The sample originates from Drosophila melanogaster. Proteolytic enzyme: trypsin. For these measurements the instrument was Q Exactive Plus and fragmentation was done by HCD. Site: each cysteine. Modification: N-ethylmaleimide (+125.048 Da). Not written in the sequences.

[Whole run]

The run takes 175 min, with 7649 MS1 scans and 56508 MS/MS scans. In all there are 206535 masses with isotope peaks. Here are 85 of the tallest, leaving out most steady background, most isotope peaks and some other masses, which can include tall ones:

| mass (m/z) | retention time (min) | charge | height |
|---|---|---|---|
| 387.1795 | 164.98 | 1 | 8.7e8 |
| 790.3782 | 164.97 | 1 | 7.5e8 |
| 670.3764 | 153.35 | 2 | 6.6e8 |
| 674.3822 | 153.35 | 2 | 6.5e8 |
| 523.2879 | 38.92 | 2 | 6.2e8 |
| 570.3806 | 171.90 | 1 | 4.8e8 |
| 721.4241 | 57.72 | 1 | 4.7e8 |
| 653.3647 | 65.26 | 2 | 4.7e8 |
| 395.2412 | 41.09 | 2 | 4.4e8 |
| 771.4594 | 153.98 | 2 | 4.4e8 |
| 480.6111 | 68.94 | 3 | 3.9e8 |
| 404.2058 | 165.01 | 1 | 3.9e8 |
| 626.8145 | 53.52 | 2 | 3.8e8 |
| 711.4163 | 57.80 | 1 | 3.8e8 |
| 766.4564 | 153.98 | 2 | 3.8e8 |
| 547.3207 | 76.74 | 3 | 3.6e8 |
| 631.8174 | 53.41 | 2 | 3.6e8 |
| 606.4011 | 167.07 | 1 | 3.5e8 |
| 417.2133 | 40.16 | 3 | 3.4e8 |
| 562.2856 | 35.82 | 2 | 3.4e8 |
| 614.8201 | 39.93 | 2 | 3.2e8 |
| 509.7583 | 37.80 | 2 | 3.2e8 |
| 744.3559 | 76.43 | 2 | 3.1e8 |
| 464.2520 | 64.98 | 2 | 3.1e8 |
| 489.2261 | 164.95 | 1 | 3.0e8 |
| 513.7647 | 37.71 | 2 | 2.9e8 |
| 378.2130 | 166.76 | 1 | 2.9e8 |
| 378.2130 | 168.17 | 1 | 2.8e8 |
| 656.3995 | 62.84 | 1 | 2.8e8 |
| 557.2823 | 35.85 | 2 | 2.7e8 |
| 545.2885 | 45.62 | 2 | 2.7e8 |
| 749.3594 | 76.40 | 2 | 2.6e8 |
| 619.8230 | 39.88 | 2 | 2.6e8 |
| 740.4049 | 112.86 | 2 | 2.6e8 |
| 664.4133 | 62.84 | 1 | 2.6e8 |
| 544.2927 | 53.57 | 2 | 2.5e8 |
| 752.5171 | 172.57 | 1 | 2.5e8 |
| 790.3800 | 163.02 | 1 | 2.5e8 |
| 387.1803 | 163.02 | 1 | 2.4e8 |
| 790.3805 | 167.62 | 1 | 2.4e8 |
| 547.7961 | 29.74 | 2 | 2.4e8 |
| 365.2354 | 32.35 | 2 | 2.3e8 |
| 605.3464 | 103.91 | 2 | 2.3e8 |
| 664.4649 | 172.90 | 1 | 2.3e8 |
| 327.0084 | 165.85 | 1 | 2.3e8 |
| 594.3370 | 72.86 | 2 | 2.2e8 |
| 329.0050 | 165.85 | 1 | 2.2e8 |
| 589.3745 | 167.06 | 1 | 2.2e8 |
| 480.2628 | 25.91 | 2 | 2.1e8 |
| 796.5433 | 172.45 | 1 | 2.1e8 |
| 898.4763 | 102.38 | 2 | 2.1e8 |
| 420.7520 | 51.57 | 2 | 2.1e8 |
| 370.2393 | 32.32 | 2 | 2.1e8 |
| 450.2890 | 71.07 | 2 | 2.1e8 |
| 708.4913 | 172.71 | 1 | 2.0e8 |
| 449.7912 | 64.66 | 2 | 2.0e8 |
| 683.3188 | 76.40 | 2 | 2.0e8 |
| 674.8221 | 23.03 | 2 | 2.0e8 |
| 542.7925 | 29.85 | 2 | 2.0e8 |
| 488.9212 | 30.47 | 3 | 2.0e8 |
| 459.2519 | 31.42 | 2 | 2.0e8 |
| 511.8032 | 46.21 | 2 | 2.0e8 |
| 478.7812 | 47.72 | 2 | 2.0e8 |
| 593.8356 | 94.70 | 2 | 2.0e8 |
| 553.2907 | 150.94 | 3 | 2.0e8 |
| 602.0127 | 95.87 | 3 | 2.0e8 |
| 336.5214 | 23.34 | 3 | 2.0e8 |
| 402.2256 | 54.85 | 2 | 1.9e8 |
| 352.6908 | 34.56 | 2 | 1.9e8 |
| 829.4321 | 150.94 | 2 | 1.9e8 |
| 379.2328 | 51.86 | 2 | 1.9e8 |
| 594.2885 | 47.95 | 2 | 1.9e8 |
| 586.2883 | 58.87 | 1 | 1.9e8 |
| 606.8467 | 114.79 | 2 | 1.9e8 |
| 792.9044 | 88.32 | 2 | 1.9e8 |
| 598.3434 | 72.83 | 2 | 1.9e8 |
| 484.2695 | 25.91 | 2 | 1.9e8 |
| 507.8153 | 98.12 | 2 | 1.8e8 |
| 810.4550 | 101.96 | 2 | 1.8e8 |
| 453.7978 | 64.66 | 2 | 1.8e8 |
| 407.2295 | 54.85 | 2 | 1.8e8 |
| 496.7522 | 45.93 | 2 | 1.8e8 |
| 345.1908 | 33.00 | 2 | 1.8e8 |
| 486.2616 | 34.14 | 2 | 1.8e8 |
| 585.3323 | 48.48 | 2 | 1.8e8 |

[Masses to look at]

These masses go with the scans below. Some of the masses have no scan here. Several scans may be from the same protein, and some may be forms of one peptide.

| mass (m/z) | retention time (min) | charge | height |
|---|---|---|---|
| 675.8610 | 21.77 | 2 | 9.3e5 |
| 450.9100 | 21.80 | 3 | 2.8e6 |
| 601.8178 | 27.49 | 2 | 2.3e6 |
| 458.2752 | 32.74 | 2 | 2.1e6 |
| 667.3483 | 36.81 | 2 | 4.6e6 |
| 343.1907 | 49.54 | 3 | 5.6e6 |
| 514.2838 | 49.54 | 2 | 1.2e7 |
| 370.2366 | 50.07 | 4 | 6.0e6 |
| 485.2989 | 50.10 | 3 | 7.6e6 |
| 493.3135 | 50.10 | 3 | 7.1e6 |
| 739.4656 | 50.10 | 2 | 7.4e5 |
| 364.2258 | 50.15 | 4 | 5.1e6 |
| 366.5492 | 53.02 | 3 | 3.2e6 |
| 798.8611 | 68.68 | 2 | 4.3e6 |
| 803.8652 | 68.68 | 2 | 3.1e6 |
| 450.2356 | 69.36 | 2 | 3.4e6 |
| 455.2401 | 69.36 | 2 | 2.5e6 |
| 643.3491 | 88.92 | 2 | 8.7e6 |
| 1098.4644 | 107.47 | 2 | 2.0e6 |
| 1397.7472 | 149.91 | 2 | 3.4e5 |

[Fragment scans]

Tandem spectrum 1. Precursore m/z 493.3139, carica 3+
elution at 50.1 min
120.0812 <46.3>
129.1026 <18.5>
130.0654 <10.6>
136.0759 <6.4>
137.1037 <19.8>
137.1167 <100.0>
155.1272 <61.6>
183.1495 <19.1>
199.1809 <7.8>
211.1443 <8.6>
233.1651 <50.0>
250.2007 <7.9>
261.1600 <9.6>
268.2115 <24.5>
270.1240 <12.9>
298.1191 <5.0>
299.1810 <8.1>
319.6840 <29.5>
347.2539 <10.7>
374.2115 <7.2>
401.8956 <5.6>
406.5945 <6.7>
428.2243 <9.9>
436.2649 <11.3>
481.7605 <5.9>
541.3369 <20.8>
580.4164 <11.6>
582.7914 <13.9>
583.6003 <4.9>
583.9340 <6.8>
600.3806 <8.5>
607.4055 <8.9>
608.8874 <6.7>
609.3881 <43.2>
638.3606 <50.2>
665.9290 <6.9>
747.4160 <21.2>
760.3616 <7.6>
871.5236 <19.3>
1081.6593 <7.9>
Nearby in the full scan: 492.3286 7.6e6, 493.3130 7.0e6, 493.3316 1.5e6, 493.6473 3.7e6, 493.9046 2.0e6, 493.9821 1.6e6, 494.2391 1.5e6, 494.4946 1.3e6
Assignment: FIK(+8)PLPK(+8)PIEGSK(+8) (prob. 99%)
From: U4/U6 small nuclear ribonucleoprotein Prp31 (Prp31, Q9VUM1)
Peak labels:
120.0812 <46.3> <Imm-F>
129.1026 <18.5> <?>
130.0654 <10.6> <?>
136.0759 <6.4> <?>
137.1037 <19.8> <?>
137.1167 <100.0> <y1-H2O>
155.1272 <61.6> <y1>
183.1495 <19.1> <internal PL-CO>
199.1809 <7.8> <?>
211.1443 <8.6> <internal PL>
233.1651 <50.0> <a2>
250.2007 <7.9> <internal IK(+8)>
261.1600 <9.6> <b2>
268.2115 <24.5> <?>
270.1240 <12.9> <?>
298.1191 <5.0> <?>
299.1810 <8.1> <y3>
319.6840 <29.5> <y6++>
347.2539 <10.7> <internal IK(+8)P>
374.2115 <7.2> <?>
401.8956 <5.6> <?>
406.5945 <6.7> <y11+++>
428.2243 <9.9> <y4>
436.2649 <11.3> <y8++>
481.7605 <5.9> <?>
541.3369 <20.8> <y10++>
580.4164 <11.6> <?>
582.7914 <13.9> <?>
583.6003 <4.9> <?>
583.9340 <6.8> <?>
600.3806 <8.5> <y11-H2O++>
607.4055 <8.9> <b5>
608.8874 <6.7> <?>
609.3881 <43.2> <y11++>
638.3606 <50.2> <y6>
665.9290 <6.9> <y12++>
747.4160 <21.2> <?>
760.3616 <7.6> <?>
871.5236 <19.3> <y8>
1081.6593 <7.9> <y10>

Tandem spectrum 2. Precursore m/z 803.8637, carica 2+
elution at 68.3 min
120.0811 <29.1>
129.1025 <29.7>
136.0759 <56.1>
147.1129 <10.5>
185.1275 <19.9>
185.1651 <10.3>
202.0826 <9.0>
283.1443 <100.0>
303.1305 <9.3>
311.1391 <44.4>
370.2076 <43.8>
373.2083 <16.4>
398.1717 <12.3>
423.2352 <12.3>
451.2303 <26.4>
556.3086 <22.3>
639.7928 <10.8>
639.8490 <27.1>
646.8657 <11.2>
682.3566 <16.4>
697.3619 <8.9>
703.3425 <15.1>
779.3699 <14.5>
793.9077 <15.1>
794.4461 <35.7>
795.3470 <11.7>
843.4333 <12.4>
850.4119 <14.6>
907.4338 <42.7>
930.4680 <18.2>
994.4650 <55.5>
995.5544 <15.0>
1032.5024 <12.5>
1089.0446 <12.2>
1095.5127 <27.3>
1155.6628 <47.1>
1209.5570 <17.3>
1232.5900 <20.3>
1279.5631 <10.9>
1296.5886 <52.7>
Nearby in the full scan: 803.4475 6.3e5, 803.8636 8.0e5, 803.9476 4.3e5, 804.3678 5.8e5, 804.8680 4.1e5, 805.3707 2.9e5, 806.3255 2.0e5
Assignment: YFSNTSGFM(ox)SVGQR(+10) (prob. 99%)
From: U4/U6 small nuclear ribonucleoprotein Prp31 (Prp31, Q9VUM1)
Peak labels:
120.0811 <29.1> <Imm-F>
129.1025 <29.7> <?>
136.0759 <56.1> <Imm-Y>
147.1129 <10.5> <?>
185.1275 <19.9> <y1>
185.1651 <10.3> <?>
202.0826 <9.0> <internal SN>
283.1443 <100.0> <a2>
303.1305 <9.3> <internal SNT>
311.1391 <44.4> <b2>
370.2076 <43.8> <y3>
373.2083 <16.4> <?>
398.1717 <12.3> <b3>
423.2352 <12.3> <?>
451.2303 <26.4> <?>
556.3086 <22.3> <y5>
639.7928 <10.8> <y12-H2O++>
639.8490 <27.1> <?>
646.8657 <11.2> <?>
682.3566 <16.4> <?>
697.3619 <8.9> <?>
703.3425 <15.1> <y6>
779.3699 <14.5> <?>
793.9077 <15.1> <?>
794.4461 <35.7> <?>
795.3470 <11.7> <precursor-NH3++>
843.4333 <12.4> <y8-CH4SO>
850.4119 <14.6> <y7>
907.4338 <42.7> <y8>
930.4680 <18.2> <y9-CH4SO>
994.4650 <55.5> <y9>
995.5544 <15.0> <?>
1032.5024 <12.5> <?>
1089.0446 <12.2> <?>
1095.5127 <27.3> <y10>
1155.6628 <47.1> <?>
1209.5570 <17.3> <y11>
1232.5900 <20.3> <y12-CH4SO>
1279.5631 <10.9> <y12-NH3>
1296.5886 <52.7> <y12>

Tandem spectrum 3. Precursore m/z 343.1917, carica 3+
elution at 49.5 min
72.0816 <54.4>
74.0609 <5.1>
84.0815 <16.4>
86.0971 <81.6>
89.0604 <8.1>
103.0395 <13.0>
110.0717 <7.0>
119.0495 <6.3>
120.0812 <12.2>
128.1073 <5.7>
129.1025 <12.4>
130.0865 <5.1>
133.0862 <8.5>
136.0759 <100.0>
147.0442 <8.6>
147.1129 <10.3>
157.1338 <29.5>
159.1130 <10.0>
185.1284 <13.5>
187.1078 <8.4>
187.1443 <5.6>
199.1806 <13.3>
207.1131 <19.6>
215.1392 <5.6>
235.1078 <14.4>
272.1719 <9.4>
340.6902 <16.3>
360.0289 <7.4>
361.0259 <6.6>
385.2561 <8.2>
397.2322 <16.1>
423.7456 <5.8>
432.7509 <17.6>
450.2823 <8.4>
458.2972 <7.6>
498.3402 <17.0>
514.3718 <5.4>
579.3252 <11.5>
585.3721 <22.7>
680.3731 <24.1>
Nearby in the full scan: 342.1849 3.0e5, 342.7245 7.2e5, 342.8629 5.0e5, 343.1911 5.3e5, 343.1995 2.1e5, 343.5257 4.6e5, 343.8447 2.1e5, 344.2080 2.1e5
Assignment: YALTEFRK (prob. 99%)
From: U4/U6 small nuclear ribonucleoprotein Prp31 (Prp31, Q9VUM1)
Peak labels:
72.0816 <54.4> <?>
74.0609 <5.1> <y1++>
84.0815 <16.4> <Imm-K-NH3>
86.0971 <81.6> <Imm-L/I>
89.0604 <8.1> <?>
103.0395 <13.0> <?>
110.0717 <7.0> <?>
119.0495 <6.3> <?>
120.0812 <12.2> <Imm-F>
128.1073 <5.7> <?>
129.1025 <12.4> <y1-H2O>
130.0865 <5.1> <y1-NH3>
133.0862 <8.5> <?>
136.0759 <100.0> <Imm-Y>
147.0442 <8.6> <?>
147.1129 <10.3> <y1>
157.1338 <29.5> <internal AL-CO>
159.1130 <10.0> <?>
185.1284 <13.5> <internal AL>
187.1078 <8.4> <?>
187.1443 <5.6> <internal LT-CO>
199.1806 <13.3> <?>
207.1131 <19.6> <a2>
215.1392 <5.6> <internal LT>
235.1078 <14.4> <b2>
272.1719 <9.4> <?>
340.6902 <16.3> <y5++>
360.0289 <7.4> <?>
361.0259 <6.6> <?>
385.2561 <8.2> <?>
397.2322 <16.1> <y6++>
423.7456 <5.8> <y7-H2O++>
432.7509 <17.6> <y7++>
450.2823 <8.4> <y3>
458.2972 <7.6> <?>
498.3402 <17.0> <?>
514.3718 <5.4> <?>
579.3252 <11.5> <y4>
585.3721 <22.7> <?>
680.3731 <24.1> <y5>

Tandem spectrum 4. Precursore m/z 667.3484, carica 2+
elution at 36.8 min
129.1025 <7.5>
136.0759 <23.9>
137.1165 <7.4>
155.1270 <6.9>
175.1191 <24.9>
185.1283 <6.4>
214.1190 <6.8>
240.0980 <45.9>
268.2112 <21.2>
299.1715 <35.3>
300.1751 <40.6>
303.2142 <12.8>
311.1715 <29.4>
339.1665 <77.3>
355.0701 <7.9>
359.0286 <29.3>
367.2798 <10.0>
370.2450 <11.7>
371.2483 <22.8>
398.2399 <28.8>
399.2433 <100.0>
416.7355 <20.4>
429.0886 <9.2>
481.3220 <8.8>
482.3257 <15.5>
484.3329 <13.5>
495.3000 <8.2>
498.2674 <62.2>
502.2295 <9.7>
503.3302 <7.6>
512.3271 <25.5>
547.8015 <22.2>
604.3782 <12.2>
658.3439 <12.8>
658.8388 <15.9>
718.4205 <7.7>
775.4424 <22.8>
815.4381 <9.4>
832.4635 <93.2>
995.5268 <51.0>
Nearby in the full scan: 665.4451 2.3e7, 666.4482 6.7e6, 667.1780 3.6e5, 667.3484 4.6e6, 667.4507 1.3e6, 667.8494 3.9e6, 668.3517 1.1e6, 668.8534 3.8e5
Assignment: (pyro)-QQVYGGNTTVKR (prob. 99%)
From: U4/U6 small nuclear ribonucleoprotein Prp31 (Prp31, Q9VUM1)
Peak labels:
129.1025 <7.5> <?>
136.0759 <23.9> <Imm-Y>
137.1165 <7.4> <?>
155.1270 <6.9> <?>
175.1191 <24.9> <y1>
185.1283 <6.4> <?>
214.1190 <6.8> <?>
240.0980 <45.9> <b2>
268.2112 <21.2> <?>
299.1715 <35.3> <?>
300.1751 <40.6> <?>
303.2142 <12.8> <y2>
311.1715 <29.4> <a3>
339.1665 <77.3> <b3>
355.0701 <7.9> <?>
359.0286 <29.3> <?>
367.2798 <10.0> <?>
370.2450 <11.7> <?>
371.2483 <22.8> <?>
398.2399 <28.8> <?>
399.2433 <100.0> <?>
416.7355 <20.4> <y8++>
429.0886 <9.2> <?>
481.3220 <8.8> <?>
482.3257 <15.5> <?>
484.3329 <13.5> <?>
495.3000 <8.2> <?>
498.2674 <62.2> <y9++>
502.2295 <9.7> <b4>
503.3302 <7.6> <y4>
512.3271 <25.5> <?>
547.8015 <22.2> <y10++>
604.3782 <12.2> <y5>
658.3439 <12.8> <precursor-H2O++>
658.8388 <15.9> <precursor-NH3++>
718.4205 <7.7> <y6>
775.4424 <22.8> <y7>
815.4381 <9.4> <y8-NH3>
832.4635 <93.2> <y8>
995.5268 <51.0> <y9>

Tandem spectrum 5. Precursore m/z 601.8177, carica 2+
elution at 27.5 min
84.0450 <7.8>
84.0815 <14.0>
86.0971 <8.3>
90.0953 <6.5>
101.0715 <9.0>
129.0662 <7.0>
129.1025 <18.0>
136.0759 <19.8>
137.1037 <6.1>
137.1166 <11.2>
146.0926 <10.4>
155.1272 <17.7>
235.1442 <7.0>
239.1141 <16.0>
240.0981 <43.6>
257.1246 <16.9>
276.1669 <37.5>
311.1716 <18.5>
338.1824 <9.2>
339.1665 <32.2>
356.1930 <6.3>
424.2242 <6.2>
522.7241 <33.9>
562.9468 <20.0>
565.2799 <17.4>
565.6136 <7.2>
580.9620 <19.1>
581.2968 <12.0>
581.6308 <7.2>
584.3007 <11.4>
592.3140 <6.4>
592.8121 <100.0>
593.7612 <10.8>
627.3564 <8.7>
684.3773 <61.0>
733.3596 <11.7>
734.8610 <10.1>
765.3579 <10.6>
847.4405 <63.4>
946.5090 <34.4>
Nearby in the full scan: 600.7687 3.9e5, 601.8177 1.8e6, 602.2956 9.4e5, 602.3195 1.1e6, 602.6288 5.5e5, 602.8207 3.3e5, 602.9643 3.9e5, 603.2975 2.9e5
Assignment: QQVYGGNTTVK(+8) (prob. 99%)
From: U4/U6 small nuclear ribonucleoprotein Prp31 (Prp31, Q9VUM1)
Peak labels:
84.0450 <7.8> <Imm-Q-NH3>
84.0815 <14.0> <?>
86.0971 <8.3> <?>
90.0953 <6.5> <?>
101.0715 <9.0> <a1>
129.0662 <7.0> <?>
129.1025 <18.0> <?>
136.0759 <19.8> <Imm-Y>
137.1037 <6.1> <?>
137.1166 <11.2> <y1-H2O>
146.0926 <10.4> <?>
155.1272 <17.7> <y1>
235.1442 <7.0> <?>
239.1141 <16.0> <b2-H2O>
240.0981 <43.6> <b2-NH3>
257.1246 <16.9> <b2>
276.1669 <37.5> <?>
311.1716 <18.5> <?>
338.1824 <9.2> <b3-H2O>
339.1665 <32.2> <b3-NH3>
356.1930 <6.3> <b3>
424.2242 <6.2> <y8++>
522.7241 <33.9> <?>
562.9468 <20.0> <?>
565.2799 <17.4> <?>
565.6136 <7.2> <?>
580.9620 <19.1> <?>
581.2968 <12.0> <?>
581.6308 <7.2> <?>
584.3007 <11.4> <?>
592.3140 <6.4> <?>
592.8121 <100.0> <precursor-H2O++>
593.7612 <10.8> <?>
627.3564 <8.7> <y6>
684.3773 <61.0> <y7>
733.3596 <11.7> <?>
734.8610 <10.1> <?>
765.3579 <10.6> <?>
847.4405 <63.4> <y8>
946.5090 <34.4> <y9>

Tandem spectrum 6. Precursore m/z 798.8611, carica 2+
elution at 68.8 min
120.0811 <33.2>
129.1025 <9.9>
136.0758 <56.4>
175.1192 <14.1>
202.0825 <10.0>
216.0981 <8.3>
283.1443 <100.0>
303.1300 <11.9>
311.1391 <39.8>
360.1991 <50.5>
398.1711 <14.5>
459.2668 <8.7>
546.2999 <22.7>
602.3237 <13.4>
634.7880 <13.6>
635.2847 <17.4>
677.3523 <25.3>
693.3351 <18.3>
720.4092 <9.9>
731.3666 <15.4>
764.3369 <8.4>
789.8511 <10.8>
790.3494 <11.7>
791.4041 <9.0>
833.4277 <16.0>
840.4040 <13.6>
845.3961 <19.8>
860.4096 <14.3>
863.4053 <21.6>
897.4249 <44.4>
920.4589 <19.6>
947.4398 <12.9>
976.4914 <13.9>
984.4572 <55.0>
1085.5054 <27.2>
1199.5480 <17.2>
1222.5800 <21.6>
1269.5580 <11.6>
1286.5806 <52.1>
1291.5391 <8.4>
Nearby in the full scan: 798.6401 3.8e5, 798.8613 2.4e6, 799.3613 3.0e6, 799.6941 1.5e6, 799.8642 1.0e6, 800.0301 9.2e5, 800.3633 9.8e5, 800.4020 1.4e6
Compared with scan 2, this peptide measures about 10.01 Da lighter. Recurring here: that scan's b2 and b3. Shifted by that mass: that scan's y1 to 175.12, y3 to 360.20, y5 to 546.30, y6 to 693.34, y7 to 840.40.
Assignment: YFSNTSGFM(ox)SVGQR (prob. 99%)
From: U4/U6 small nuclear ribonucleoprotein Prp31 (Prp31, Q9VUM1)
Peak labels:
120.0811 <33.2> <Imm-F>
129.1025 <9.9> <?>
136.0758 <56.4> <Imm-Y>
175.1192 <14.1> <y1>
202.0825 <10.0> <internal SN>
216.0981 <8.3> <internal NT>
283.1443 <100.0> <a2>
303.1300 <11.9> <internal SNT>
311.1391 <39.8> <b2>
360.1991 <50.5> <y3>
398.1711 <14.5> <b3>
459.2668 <8.7> <y4>
546.2999 <22.7> <y5>
602.3237 <13.4> <?>
634.7880 <13.6> <y12-H2O++>
635.2847 <17.4> <y12-NH3++>
677.3523 <25.3> <?>
693.3351 <18.3> <y6>
720.4092 <9.9> <?>
731.3666 <15.4> <?>
764.3369 <8.4> <?>
789.8511 <10.8> <precursor-H2O++>
790.3494 <11.7> <precursor-NH3++>
791.4041 <9.0> <?>
833.4277 <16.0> <y8-CH4SO>
840.4040 <13.6> <y7>
845.3961 <19.8> <?>
860.4096 <14.3> <?>
863.4053 <21.6> <?>
897.4249 <44.4> <y8>
920.4589 <19.6> <y9-CH4SO>
947.4398 <12.9> <?>
976.4914 <13.9> <?>
984.4572 <55.0> <y9>
1085.5054 <27.2> <y10>
1199.5480 <17.2> <y11>
1222.5800 <21.6> <y12-CH4SO>
1269.5580 <11.6> <y12-NH3>
1286.5806 <52.1> <y12>
1291.5391 <8.4> <?>

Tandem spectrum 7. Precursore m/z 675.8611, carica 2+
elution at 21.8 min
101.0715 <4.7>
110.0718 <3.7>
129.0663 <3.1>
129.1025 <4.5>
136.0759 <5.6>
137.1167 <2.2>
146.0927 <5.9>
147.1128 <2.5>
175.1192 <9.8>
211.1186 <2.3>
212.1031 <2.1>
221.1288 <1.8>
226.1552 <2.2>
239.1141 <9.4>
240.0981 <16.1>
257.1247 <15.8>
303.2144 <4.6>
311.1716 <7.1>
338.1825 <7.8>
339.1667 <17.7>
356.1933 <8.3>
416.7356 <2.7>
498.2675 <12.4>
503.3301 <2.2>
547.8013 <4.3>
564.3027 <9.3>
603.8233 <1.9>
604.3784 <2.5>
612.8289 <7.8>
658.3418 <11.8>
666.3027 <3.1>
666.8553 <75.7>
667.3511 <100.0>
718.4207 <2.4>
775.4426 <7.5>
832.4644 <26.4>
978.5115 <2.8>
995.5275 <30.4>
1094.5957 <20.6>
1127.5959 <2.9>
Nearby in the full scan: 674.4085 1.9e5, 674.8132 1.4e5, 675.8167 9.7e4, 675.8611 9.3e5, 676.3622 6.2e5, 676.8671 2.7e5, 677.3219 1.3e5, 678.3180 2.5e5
Compared with scan 4, this peptide measures about 17.03 Da heavier. The peaks in common include that scan's y5, y6, y7, y8, y8++, y9, y9++ and y10++. Shifted by that mass: that scan's b2 to 257.12, b3 to 356.19.
Assignment: QQVYGGNTTVKR (prob. 99%)
From: U4/U6 small nuclear ribonucleoprotein Prp31 (Prp31, Q9VUM1)
Peak labels:
101.0715 <4.7> <a1>
110.0718 <3.7> <?>
129.0663 <3.1> <?>
129.1025 <4.5> <?>
136.0759 <5.6> <Imm-Y>
137.1167 <2.2> <?>
146.0927 <5.9> <?>
147.1128 <2.5> <?>
175.1192 <9.8> <y1>
211.1186 <2.3> <?>
212.1031 <2.1> <?>
221.1288 <1.8> <?>
226.1552 <2.2> <?>
239.1141 <9.4> <b2-H2O>
240.0981 <16.1> <b2-NH3>
257.1247 <15.8> <b2>
303.2144 <4.6> <y2>
311.1716 <7.1> <?>
338.1825 <7.8> <b3-H2O>
339.1667 <17.7> <b3-NH3>
356.1933 <8.3> <b3>
416.7356 <2.7> <y8++>
498.2675 <12.4> <y9++>
503.3301 <2.2> <y4>
547.8013 <4.3> <y10++>
564.3027 <9.3> <?>
603.8233 <1.9> <?>
604.3784 <2.5> <y5>
612.8289 <7.8> <?>
658.3418 <11.8> <?>
666.3027 <3.1> <?>
666.8553 <75.7> <precursor-H2O++>
667.3511 <100.0> <precursor-NH3++>
718.4207 <2.4> <y6>
775.4426 <7.5> <y7>
832.4644 <26.4> <y8>
978.5115 <2.8> <?>
995.5275 <30.4> <y9>
1094.5957 <20.6> <y10>
1127.5959 <2.9> <?>

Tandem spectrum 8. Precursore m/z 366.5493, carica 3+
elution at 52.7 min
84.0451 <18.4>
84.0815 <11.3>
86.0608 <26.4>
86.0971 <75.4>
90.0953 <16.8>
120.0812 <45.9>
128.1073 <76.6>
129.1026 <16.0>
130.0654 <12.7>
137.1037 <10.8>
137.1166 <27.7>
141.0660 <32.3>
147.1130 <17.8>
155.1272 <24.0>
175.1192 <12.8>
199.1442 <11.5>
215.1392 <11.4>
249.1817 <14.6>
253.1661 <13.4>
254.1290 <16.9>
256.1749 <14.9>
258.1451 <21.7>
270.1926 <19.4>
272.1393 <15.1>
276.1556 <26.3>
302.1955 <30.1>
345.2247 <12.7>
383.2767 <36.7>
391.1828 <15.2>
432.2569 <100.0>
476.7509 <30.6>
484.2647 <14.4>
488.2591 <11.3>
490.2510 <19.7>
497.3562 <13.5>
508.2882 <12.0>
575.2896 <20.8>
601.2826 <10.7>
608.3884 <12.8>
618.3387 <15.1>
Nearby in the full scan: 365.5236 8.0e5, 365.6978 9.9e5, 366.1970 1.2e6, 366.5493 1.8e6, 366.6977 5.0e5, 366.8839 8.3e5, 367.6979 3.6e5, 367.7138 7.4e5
Assignment: IRLPQVDEK (prob. 99%)
From: U4/U6 small nuclear ribonucleoprotein Prp31 (Prp31, Q9VUM1)
Peak labels:
84.0451 <18.4> <Imm-E-H2O>
84.0815 <11.3> <Imm-K-NH3>
86.0608 <26.4> <?>
86.0971 <75.4> <Imm-L/I>
90.0953 <16.8> <?>
120.0812 <45.9> <?>
128.1073 <76.6> <?>
129.1026 <16.0> <y1-H2O>
130.0654 <12.7> <?>
137.1037 <10.8> <?>
137.1166 <27.7> <?>
141.0660 <32.3> <?>
147.1130 <17.8> <y1>
155.1272 <24.0> <?>
175.1192 <12.8> <?>
199.1442 <11.5> <?>
215.1392 <11.4> <?>
249.1817 <14.6> <?>
253.1661 <13.4> <b2-NH3>
254.1290 <16.9> <?>
256.1749 <14.9> <?>
258.1451 <21.7> <y2-H2O>
270.1926 <19.4> <b2>
272.1393 <15.1> <?>
276.1556 <26.3> <y2>
302.1955 <30.1> <?>
345.2247 <12.7> <b6-H2O++>
383.2767 <36.7> <b3>
391.1828 <15.2> <y3>
432.2569 <100.0> <?>
476.7509 <30.6> <?>
484.2647 <14.4> <y8-NH3++>
488.2591 <11.3> <?>
490.2510 <19.7> <y4>
497.3562 <13.5> <?>
508.2882 <12.0> <?>
575.2896 <20.8> <?>
601.2826 <10.7> <y5-NH3>
608.3884 <12.8> <b5>
618.3387 <15.1> <?>

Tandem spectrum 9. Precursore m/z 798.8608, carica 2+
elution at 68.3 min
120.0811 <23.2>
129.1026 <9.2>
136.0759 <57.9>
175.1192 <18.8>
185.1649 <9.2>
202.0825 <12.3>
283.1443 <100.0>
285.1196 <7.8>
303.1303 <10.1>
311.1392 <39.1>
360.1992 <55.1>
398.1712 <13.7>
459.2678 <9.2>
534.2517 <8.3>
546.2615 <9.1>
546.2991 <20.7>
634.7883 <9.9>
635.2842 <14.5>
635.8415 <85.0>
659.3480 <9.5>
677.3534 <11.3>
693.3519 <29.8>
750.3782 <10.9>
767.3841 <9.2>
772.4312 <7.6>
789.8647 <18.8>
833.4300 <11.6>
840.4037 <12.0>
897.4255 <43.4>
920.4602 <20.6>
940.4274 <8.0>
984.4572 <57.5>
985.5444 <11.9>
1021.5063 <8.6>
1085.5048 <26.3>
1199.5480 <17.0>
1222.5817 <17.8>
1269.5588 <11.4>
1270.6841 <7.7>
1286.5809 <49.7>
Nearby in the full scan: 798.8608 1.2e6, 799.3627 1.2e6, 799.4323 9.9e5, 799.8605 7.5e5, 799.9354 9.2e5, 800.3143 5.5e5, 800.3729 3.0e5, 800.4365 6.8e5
The same precursor as scan 6 and at about the same time. Shared peaks include that scan's y4, y5, y7, y8, y9, y10, y11 and y12.
Assignment: YFSNTSGFM(ox)SVGQR (prob. 99%)
From: U4/U6 small nuclear ribonucleoprotein Prp31 (Prp31, Q9VUM1)
Peak labels:
120.0811 <23.2> <Imm-F>
129.1026 <9.2> <?>
136.0759 <57.9> <Imm-Y>
175.1192 <18.8> <y1>
185.1649 <9.2> <?>
202.0825 <12.3> <internal SN>
283.1443 <100.0> <a2>
285.1196 <7.8> <internal SNT-H2O>
303.1303 <10.1> <internal SNT>
311.1392 <39.1> <b2>
360.1992 <55.1> <y3>
398.1712 <13.7> <b3>
459.2678 <9.2> <y4>
534.2517 <8.3> <y10-H2O++>
546.2615 <9.1> <?>
546.2991 <20.7> <y5>
634.7883 <9.9> <y12-H2O++>
635.2842 <14.5> <y12-NH3++>
635.8415 <85.0> <?>
659.3480 <9.5> <?>
677.3534 <11.3> <?>
693.3519 <29.8> <?>
750.3782 <10.9> <?>
767.3841 <9.2> <?>
772.4312 <7.6> <?>
789.8647 <18.8> <?>
833.4300 <11.6> <y8-CH4SO>
840.4037 <12.0> <y7>
897.4255 <43.4> <y8>
920.4602 <20.6> <y9-CH4SO>
940.4274 <8.0> <?>
984.4572 <57.5> <y9>
985.5444 <11.9> <?>
1021.5063 <8.6> <y10-CH4SO>
1085.5048 <26.3> <y10>
1199.5480 <17.0> <y11>
1222.5817 <17.8> <y12-CH4SO>
1269.5588 <11.4> <y12-NH3>
1270.6841 <7.7> <?>
1286.5809 <49.7> <y12>
Looks chimeric with: VIDPDTGKLLGANER (2+), giving y5 (546.26) | y6 (659.35) | y7 (772.43) | y12 (1270.68)

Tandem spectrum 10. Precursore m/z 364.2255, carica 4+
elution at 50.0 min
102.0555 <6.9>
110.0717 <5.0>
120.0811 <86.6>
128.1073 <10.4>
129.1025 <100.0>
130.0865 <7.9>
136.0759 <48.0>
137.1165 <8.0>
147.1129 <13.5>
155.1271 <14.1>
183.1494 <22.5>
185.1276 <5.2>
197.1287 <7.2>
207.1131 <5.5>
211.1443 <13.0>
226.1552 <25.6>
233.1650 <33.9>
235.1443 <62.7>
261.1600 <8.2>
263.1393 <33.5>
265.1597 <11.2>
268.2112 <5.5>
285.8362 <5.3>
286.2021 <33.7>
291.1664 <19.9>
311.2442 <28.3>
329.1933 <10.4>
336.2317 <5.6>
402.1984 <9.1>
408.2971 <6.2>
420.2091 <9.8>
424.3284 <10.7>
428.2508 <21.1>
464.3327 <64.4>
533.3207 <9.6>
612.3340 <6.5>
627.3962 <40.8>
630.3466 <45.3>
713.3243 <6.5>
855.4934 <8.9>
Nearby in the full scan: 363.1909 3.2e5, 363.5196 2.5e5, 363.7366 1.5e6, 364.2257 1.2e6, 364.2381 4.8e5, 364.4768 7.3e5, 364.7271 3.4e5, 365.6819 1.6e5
Assignment: FIKPLPKPIEGSK (prob. 99%)
From: U4/U6 small nuclear ribonucleoprotein Prp31 (Prp31, Q9VUM1)
Peak labels:
102.0555 <6.9> <Imm-E>
110.0717 <5.0> <?>
120.0811 <86.6> <Imm-F>
128.1073 <10.4> <?>
129.1025 <100.0> <y1-H2O>
130.0865 <7.9> <y1-NH3>
136.0759 <48.0> <?>
137.1165 <8.0> <?>
147.1129 <13.5> <y1>
155.1271 <14.1> <?>
183.1494 <22.5> <?>
185.1276 <5.2> <?>
197.1287 <7.2> <?>
207.1131 <5.5> <?>
211.1443 <13.0> <?>
226.1552 <25.6> <?>
233.1650 <33.9> <a2>
235.1443 <62.7> <b4-NH3++>
261.1600 <8.2> <b2>
263.1393 <33.5> <?>
265.1597 <11.2> <?>
268.2112 <5.5> <?>
285.8362 <5.3> <y8+++>
286.2021 <33.7> <?>
291.1664 <19.9> <y3>
311.2442 <28.3> <?>
329.1933 <10.4> <?>
336.2317 <5.6> <?>
402.1984 <9.1> <y4-H2O>
408.2971 <6.2> <?>
420.2091 <9.8> <y4>
424.3284 <10.7> <?>
428.2508 <21.1> <y8++>
464.3327 <64.4> <?>
533.3207 <9.6> <y10++>
612.3340 <6.5> <y6-H2O>
627.3962 <40.8> <?>
630.3466 <45.3> <y6>
713.3243 <6.5> <?>
855.4934 <8.9> <y8>

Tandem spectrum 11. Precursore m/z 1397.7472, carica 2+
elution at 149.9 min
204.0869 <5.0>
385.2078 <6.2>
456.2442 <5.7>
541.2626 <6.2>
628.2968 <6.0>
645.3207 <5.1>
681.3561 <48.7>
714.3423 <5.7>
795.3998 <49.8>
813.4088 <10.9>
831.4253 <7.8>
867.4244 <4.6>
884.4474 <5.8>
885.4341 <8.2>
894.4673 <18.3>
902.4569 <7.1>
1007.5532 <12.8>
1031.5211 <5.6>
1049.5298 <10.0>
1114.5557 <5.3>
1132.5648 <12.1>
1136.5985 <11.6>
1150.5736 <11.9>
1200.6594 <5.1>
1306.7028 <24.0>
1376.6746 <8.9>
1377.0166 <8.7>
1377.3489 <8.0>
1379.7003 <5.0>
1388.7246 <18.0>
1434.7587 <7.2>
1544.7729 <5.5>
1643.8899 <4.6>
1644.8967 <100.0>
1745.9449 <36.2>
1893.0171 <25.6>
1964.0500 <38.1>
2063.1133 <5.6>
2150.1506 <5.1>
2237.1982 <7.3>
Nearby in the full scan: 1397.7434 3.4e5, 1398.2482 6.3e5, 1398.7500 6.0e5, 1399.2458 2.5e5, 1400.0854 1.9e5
Assignment: QISGTASSVAFTPLQGLEIVNPQAAER(+10) (prob. 90%)
From: U4/U6 small nuclear ribonucleoprotein Prp31 (Prp31, Q9VUM1)
Peak labels:
204.0869 <5.0> <?>
385.2078 <6.2> <y3>
456.2442 <5.7> <y4>
541.2626 <6.2> <b6-NH3>
628.2968 <6.0> <b7-NH3>
645.3207 <5.1> <b7>
681.3561 <48.7> <y6>
714.3423 <5.7> <b8-H2O>
795.3998 <49.8> <y7>
813.4088 <10.9> <b9-H2O>
831.4253 <7.8> <b9>
867.4244 <4.6> <?>
884.4474 <5.8> <b10-H2O>
885.4341 <8.2> <b10-NH3>
894.4673 <18.3> <y8>
902.4569 <7.1> <b10>
1007.5532 <12.8> <y9>
1031.5211 <5.6> <b11-H2O>
1049.5298 <10.0> <b11>
1114.5557 <5.3> <?>
1132.5648 <12.1> <b12-H2O>
1136.5985 <11.6> <y10>
1150.5736 <11.9> <b12>
1200.6594 <5.1> <?>
1306.7028 <24.0> <y12>
1376.6746 <8.9> <?>
1377.0166 <8.7> <?>
1377.3489 <8.0> <?>
1379.7003 <5.0> <?>
1388.7246 <18.0> <precursor-H2O++>
1434.7587 <7.2> <y13>
1544.7729 <5.5> <?>
1643.8899 <4.6> <?>
1644.8967 <100.0> <y15>
1745.9449 <36.2> <y16>
1893.0171 <25.6> <y17>
1964.0500 <38.1> <y18>
2063.1133 <5.6> <y19>
2150.1506 <5.1> <y20>
2237.1982 <7.3> <y21>

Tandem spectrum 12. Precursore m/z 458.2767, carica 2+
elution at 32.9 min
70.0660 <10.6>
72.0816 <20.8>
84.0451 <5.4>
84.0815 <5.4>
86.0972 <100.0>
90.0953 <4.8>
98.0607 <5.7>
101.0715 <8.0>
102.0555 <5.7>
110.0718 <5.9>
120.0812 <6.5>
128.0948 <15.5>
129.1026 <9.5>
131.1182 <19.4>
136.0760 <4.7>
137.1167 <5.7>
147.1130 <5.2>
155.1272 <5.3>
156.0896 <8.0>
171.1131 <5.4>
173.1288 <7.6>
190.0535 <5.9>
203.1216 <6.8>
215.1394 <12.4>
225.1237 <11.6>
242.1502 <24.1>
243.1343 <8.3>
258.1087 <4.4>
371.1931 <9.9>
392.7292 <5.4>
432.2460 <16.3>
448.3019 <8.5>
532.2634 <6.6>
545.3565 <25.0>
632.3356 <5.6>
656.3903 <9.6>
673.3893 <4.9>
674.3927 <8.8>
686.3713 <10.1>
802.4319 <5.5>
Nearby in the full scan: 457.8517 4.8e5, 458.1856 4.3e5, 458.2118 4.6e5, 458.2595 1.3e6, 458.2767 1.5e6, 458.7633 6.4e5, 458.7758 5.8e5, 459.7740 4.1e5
Assignment: LQEPPPVK(+8) (prob. 95%)
From: U4/U6 small nuclear ribonucleoprotein Prp31 (Prp31, Q9VUM1)
Peak labels:
70.0660 <10.6> <Imm-P>
72.0816 <20.8> <Imm-V>
84.0451 <5.4> <Imm-E-H2O>
84.0815 <5.4> <?>
86.0972 <100.0> <Imm-L/I>
90.0953 <4.8> <?>
98.0607 <5.7> <?>
101.0715 <8.0> <Imm-Q>
102.0555 <5.7> <Imm-E>
110.0718 <5.9> <?>
120.0812 <6.5> <?>
128.0948 <15.5> <?>
129.1026 <9.5> <?>
131.1182 <19.4> <?>
136.0760 <4.7> <?>
137.1167 <5.7> <y1-H2O>
147.1130 <5.2> <?>
155.1272 <5.3> <y1>
156.0896 <8.0> <?>
171.1131 <5.4> <?>
173.1288 <7.6> <?>
190.0535 <5.9> <?>
203.1216 <6.8> <?>
215.1394 <12.4> <?>
225.1237 <11.6> <b2-NH3>
242.1502 <24.1> <b2>
243.1343 <8.3> <?>
258.1087 <4.4> <internal QE>
371.1931 <9.9> <b3>
392.7292 <5.4> <y7-H2O++>
432.2460 <16.3> <?>
448.3019 <8.5> <y4>
532.2634 <6.6> <?>
545.3565 <25.0> <y5>
632.3356 <5.6> <?>
656.3903 <9.6> <y6-H2O>
673.3893 <4.9> <?>
674.3927 <8.8> <y6>
686.3713 <10.1> <?>
802.4319 <5.5> <?>

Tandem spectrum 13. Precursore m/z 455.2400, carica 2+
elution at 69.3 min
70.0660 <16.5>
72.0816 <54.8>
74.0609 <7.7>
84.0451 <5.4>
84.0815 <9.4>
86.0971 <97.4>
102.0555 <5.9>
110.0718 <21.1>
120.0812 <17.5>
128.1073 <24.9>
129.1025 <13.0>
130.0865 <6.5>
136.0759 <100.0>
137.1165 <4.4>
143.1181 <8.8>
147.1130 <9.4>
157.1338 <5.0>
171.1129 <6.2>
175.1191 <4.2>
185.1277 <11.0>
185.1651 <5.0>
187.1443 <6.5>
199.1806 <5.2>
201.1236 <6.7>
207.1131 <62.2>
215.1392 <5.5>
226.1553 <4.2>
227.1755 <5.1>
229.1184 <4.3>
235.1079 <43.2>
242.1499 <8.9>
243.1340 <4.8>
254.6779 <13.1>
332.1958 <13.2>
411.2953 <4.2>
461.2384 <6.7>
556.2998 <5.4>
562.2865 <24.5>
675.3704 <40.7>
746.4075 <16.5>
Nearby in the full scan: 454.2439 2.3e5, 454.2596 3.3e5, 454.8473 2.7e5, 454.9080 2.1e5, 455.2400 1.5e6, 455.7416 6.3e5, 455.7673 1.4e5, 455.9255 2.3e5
Relative to scan 3, the neutral mass is about 118.09 Da lighter. The peaks in common include that scan's b2. Moved by the same mass: that scan's y3 to 332.20 (y2 here), y4 to 461.24 (y3 here), y5 to 562.29 (y4 here).
Assignment: YALTEFR(+10) (prob. 99%)
From: U4/U6 small nuclear ribonucleoprotein Prp31 (Prp31, Q9VUM1)
Peak labels:
70.0660 <16.5> <?>
72.0816 <54.8> <?>
74.0609 <7.7> <Imm-T>
84.0451 <5.4> <Imm-E-H2O>
84.0815 <9.4> <?>
86.0971 <97.4> <Imm-L/I>
102.0555 <5.9> <Imm-E>
110.0718 <21.1> <?>
120.0812 <17.5> <Imm-F>
128.1073 <24.9> <?>
129.1025 <13.0> <?>
130.0865 <6.5> <?>
136.0759 <100.0> <Imm-Y>
137.1165 <4.4> <?>
143.1181 <8.8> <?>
147.1130 <9.4> <?>
157.1338 <5.0> <?>
171.1129 <6.2> <?>
175.1191 <4.2> <?>
185.1277 <11.0> <y1>
185.1651 <5.0> <?>
187.1443 <6.5> <internal LT-CO>
199.1806 <5.2> <?>
201.1236 <6.7> <?>
207.1131 <62.2> <a2>
215.1392 <5.5> <internal LT>
226.1553 <4.2> <?>
227.1755 <5.1> <?>
229.1184 <4.3> <?>
235.1079 <43.2> <b2>
242.1499 <8.9> <?>
243.1340 <4.8> <?>
254.6779 <13.1> <?>
332.1958 <13.2> <y2>
411.2953 <4.2> <?>
461.2384 <6.7> <y3>
556.2998 <5.4> <?>
562.2865 <24.5> <y4>
675.3704 <40.7> <y5>
746.4075 <16.5> <y6>

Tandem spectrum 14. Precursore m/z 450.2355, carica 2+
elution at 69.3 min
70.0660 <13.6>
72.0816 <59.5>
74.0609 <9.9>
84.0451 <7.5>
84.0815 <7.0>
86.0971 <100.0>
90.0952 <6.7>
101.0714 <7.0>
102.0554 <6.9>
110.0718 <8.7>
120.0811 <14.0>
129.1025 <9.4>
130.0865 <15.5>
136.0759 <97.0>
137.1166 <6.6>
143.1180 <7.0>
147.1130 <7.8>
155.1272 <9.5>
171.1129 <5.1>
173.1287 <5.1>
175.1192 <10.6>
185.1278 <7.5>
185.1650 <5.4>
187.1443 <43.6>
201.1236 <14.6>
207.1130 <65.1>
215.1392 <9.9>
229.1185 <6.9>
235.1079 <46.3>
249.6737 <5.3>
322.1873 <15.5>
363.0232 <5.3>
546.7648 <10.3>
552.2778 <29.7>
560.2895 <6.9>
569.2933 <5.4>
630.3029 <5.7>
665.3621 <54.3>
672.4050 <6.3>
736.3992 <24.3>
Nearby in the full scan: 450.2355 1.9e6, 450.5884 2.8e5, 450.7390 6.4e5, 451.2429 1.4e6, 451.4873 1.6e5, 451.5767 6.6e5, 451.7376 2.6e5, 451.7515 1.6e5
Compared with scan 13, the neutral mass is about 10.01 Da lighter. The peaks in common include that scan's b2. Shifted by that mass: scan 13's y1 to 175.12, y2 to 322.19, y4 to 552.28, y5 to 665.36, y6 to 736.40.
Assignment: YALTEFR (prob. 95%)
From: U4/U6 small nuclear ribonucleoprotein Prp31 (Prp31, Q9VUM1)
Peak labels:
70.0660 <13.6> <?>
72.0816 <59.5> <?>
74.0609 <9.9> <Imm-T>
84.0451 <7.5> <Imm-E-H2O>
84.0815 <7.0> <?>
86.0971 <100.0> <Imm-L/I>
90.0952 <6.7> <?>
101.0714 <7.0> <?>
102.0554 <6.9> <Imm-E>
110.0718 <8.7> <?>
120.0811 <14.0> <Imm-F>
129.1025 <9.4> <?>
130.0865 <15.5> <?>
136.0759 <97.0> <Imm-Y>
137.1166 <6.6> <?>
143.1180 <7.0> <?>
147.1130 <7.8> <?>
155.1272 <9.5> <?>
171.1129 <5.1> <?>
173.1287 <5.1> <?>
175.1192 <10.6> <y1>
185.1278 <7.5> <internal AL>
185.1650 <5.4> <?>
187.1443 <43.6> <internal LT-CO>
201.1236 <14.6> <?>
207.1130 <65.1> <a2>
215.1392 <9.9> <internal LT>
229.1185 <6.9> <?>
235.1079 <46.3> <b2>
249.6737 <5.3> <?>
322.1873 <15.5> <y2>
363.0232 <5.3> <?>
546.7648 <10.3> <?>
552.2778 <29.7> <y4>
560.2895 <6.9> <?>
569.2933 <5.4> <?>
630.3029 <5.7> <?>
665.3621 <54.3> <y5>
672.4050 <6.3> <?>
736.3992 <24.3> <y6>

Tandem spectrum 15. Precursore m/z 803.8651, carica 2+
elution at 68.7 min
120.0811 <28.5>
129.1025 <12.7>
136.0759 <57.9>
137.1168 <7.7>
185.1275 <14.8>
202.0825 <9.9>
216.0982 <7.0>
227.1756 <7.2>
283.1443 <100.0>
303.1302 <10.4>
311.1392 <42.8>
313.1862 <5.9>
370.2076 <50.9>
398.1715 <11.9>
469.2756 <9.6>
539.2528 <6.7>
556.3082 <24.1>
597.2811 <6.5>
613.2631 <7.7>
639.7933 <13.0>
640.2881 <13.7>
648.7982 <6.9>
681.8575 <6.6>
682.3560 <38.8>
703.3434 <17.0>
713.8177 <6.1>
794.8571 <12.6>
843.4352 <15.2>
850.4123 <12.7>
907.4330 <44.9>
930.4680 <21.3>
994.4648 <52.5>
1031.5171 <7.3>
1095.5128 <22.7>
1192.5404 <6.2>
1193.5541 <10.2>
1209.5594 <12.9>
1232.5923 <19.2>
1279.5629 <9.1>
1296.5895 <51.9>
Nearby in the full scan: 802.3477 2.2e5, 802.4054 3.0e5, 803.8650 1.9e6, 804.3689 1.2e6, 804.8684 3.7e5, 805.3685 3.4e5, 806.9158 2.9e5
Same precursor as scan 2 and at about the same time. The peaks in common include scan 2's y5, y6, y7, y8, y9, y10, y11 and y12.
Assignment: YFSNTSGFM(ox)SVGQR(+10) (prob. 99%)
From: U4/U6 small nuclear ribonucleoprotein Prp31 (Prp31, Q9VUM1)
Peak labels:
120.0811 <28.5> <Imm-F>
129.1025 <12.7> <?>
136.0759 <57.9> <Imm-Y>
137.1168 <7.7> <?>
185.1275 <14.8> <y1>
202.0825 <9.9> <internal SN>
216.0982 <7.0> <internal NT>
227.1756 <7.2> <?>
283.1443 <100.0> <a2>
303.1302 <10.4> <internal SNT>
311.1392 <42.8> <b2>
313.1862 <5.9> <y2>
370.2076 <50.9> <y3>
398.1715 <11.9> <b3>
469.2756 <9.6> <y4>
539.2528 <6.7> <y10-H2O++>
556.3082 <24.1> <y5>
597.2811 <6.5> <?>
613.2631 <7.7> <b5>
639.7933 <13.0> <y12-H2O++>
640.2881 <13.7> <y12-NH3++>
648.7982 <6.9> <y12++>
681.8575 <6.6> <?>
682.3560 <38.8> <?>
703.3434 <17.0> <y6>
713.8177 <6.1> <y13-NH3++>
794.8571 <12.6> <precursor-H2O++>
843.4352 <15.2> <y8-CH4SO>
850.4123 <12.7> <y7>
907.4330 <44.9> <y8>
930.4680 <21.3> <y9-CH4SO>
994.4648 <52.5> <y9>
1031.5171 <7.3> <y10-CH4SO>
1095.5128 <22.7> <y10>
1192.5404 <6.2> <y11-NH3>
1193.5541 <10.2> <?>
1209.5594 <12.9> <y11>
1232.5923 <19.2> <y12-CH4SO>
1279.5629 <9.1> <y12-NH3>
1296.5895 <51.9> <y12>

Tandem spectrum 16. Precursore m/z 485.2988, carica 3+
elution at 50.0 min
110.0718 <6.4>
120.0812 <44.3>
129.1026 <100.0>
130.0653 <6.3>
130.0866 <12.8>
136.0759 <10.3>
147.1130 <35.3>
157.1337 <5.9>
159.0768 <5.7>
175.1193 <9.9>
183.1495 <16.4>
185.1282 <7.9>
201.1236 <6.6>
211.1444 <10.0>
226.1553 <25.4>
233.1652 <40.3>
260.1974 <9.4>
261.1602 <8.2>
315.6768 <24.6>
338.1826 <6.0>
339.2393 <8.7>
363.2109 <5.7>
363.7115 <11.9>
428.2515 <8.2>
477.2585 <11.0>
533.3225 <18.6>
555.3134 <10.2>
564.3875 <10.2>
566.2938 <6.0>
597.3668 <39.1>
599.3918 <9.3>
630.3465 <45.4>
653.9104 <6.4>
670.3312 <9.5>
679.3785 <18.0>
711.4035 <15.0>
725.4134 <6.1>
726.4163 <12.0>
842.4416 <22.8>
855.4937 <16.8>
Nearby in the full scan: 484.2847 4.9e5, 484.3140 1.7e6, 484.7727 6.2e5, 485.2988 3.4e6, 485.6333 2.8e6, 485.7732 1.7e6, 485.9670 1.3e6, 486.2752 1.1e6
The same neutral mass as scan 10, in a different charge state and at about the same time. Shared peaks include scan 10's b2, y1, y6, y8, y8++ and y10++.
Assignment: FIKPLPKPIEGSK (prob. 99%)
From: U4/U6 small nuclear ribonucleoprotein Prp31 (Prp31, Q9VUM1)
Peak labels:
110.0718 <6.4> <?>
120.0812 <44.3> <Imm-F>
129.1026 <100.0> <y1-H2O>
130.0653 <6.3> <?>
130.0866 <12.8> <y1-NH3>
136.0759 <10.3> <?>
147.1130 <35.3> <y1>
157.1337 <5.9> <?>
159.0768 <5.7> <?>
175.1193 <9.9> <?>
183.1495 <16.4> <internal PL-CO>
185.1282 <7.9> <?>
201.1236 <6.6> <?>
211.1444 <10.0> <internal PL>
226.1553 <25.4> <internal KP>
233.1652 <40.3> <a2>
260.1974 <9.4> <?>
261.1602 <8.2> <b2>
315.6768 <24.6> <y6++>
338.1826 <6.0> <?>
339.2393 <8.7> <internal IKP>
363.2109 <5.7> <?>
363.7115 <11.9> <?>
428.2515 <8.2> <y8++>
477.2585 <11.0> <?>
533.3225 <18.6> <y10++>
555.3134 <10.2> <?>
564.3875 <10.2> <?>
566.2938 <6.0> <?>
597.3668 <39.1> <y11++>
599.3918 <9.3> <b5>
630.3465 <45.4> <y6>
653.9104 <6.4> <y12++>
670.3312 <9.5> <?>
679.3785 <18.0> <?>
711.4035 <15.0> <?>
725.4134 <6.1> <?>
726.4163 <12.0> <?>
842.4416 <22.8> <?>
855.4937 <16.8> <y8>

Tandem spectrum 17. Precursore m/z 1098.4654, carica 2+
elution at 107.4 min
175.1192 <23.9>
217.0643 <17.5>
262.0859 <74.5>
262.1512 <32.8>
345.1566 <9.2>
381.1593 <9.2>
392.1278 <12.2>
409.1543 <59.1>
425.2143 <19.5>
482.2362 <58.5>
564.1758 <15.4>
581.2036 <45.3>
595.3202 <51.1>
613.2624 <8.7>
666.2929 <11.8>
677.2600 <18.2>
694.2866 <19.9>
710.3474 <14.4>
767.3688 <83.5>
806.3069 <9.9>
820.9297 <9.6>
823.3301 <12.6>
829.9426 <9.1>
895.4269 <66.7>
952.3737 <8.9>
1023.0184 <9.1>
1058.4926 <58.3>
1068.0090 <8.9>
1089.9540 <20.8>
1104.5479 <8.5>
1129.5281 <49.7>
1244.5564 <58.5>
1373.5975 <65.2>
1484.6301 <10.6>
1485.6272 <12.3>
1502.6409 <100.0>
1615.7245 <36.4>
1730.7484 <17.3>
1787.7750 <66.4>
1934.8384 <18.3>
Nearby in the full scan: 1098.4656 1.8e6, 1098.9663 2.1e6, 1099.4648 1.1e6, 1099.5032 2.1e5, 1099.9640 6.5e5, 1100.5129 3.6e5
Assignment: M(ox)NFGDIEEDAYQGDLGYSR (prob. 99%)
From: U4/U6 small nuclear ribonucleoprotein Prp31 (Prp31, Q9VUM1)
Peak labels:
175.1192 <23.9> <y1>
217.0643 <17.5> <?>
262.0859 <74.5> <b2>
262.1512 <32.8> <y2>
345.1566 <9.2> <b3-CH4SO>
381.1593 <9.2> <a3>
392.1278 <12.2> <b3-NH3>
409.1543 <59.1> <b3>
425.2143 <19.5> <y3>
482.2362 <58.5> <y4>
564.1758 <15.4> <b5-NH3>
581.2036 <45.3> <b5>
595.3202 <51.1> <y5>
613.2624 <8.7> <?>
666.2929 <11.8> <a6>
677.2600 <18.2> <b6-NH3>
694.2866 <19.9> <b6>
710.3474 <14.4> <y6>
767.3688 <83.5> <y7>
806.3069 <9.9> <b7-NH3>
820.9297 <9.6> <?>
823.3301 <12.6> <b7>
829.9426 <9.1> <?>
895.4269 <66.7> <y8>
952.3737 <8.9> <b8>
1023.0184 <9.1> <?>
1058.4926 <58.3> <y9>
1068.0090 <8.9> <?>
1089.9540 <20.8> <precursor-NH3++>
1104.5479 <8.5> <?>
1129.5281 <49.7> <y10>
1244.5564 <58.5> <y11>
1373.5975 <65.2> <y12>
1484.6301 <10.6> <y13-H2O>
1485.6272 <12.3> <y13-NH3>
1502.6409 <100.0> <y13>
1615.7245 <36.4> <y14>
1730.7484 <17.3> <y15>
1787.7750 <66.4> <y16>
1934.8384 <18.3> <y17>

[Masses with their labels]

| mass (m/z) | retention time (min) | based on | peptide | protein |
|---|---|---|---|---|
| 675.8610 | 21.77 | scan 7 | QQVYGGNTTVKR | Prp31 |
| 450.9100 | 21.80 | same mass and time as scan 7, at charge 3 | QQVYGGNTTVKR | Prp31 |
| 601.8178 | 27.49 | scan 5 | QQVYGGNTTVK(+8) | Prp31 |
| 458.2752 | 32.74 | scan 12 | LQEPPPVK(+8) | Prp31 |
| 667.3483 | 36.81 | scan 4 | (pyro)-QQVYGGNTTVKR | Prp31 |
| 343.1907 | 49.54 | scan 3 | YALTEFRK | Prp31 |
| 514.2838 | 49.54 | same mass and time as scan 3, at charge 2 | YALTEFRK | Prp31 |
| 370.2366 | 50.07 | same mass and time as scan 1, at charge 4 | FIK(+8)PLPK(+8)PIEGSK(+8) | Prp31 |
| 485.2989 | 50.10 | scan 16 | FIKPLPKPIEGSK | Prp31 |
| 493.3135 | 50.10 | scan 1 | FIK(+8)PLPK(+8)PIEGSK(+8) | Prp31 |
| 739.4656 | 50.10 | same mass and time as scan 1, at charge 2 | FIK(+8)PLPK(+8)PIEGSK(+8) | Prp31 |
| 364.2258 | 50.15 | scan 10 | FIKPLPKPIEGSK | Prp31 |
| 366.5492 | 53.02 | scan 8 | IRLPQVDEK | Prp31 |
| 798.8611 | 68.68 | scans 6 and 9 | YFSNTSGFM(ox)SVGQR | Prp31 |
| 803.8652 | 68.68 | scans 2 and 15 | YFSNTSGFM(ox)SVGQR(+10) | Prp31 |
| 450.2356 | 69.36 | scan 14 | YALTEFR | Prp31 |
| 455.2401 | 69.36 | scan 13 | YALTEFR(+10) | Prp31 |
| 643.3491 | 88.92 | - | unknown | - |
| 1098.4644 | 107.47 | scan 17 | M(ox)NFGDIEEDAYQGDLGYSR | Prp31 |
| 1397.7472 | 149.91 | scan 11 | QISGTASSVAFTPLQGLEIVNPQAAER(+10) | Prp31 |

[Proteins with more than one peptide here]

- Scans 1, 2, 3, 4, 5, 6, 7, 8, 9, 10, 11, 12, 13, 14, 15, 16 and 17: 10 peptides of U4/U6 small nuclear ribonucleoprotein Prp31 (Prp31, Q9VUM1). These scans cover residues 339-359, 374-381, 386-404, 415-423, 439-477 and 486-499 of its 501 residues.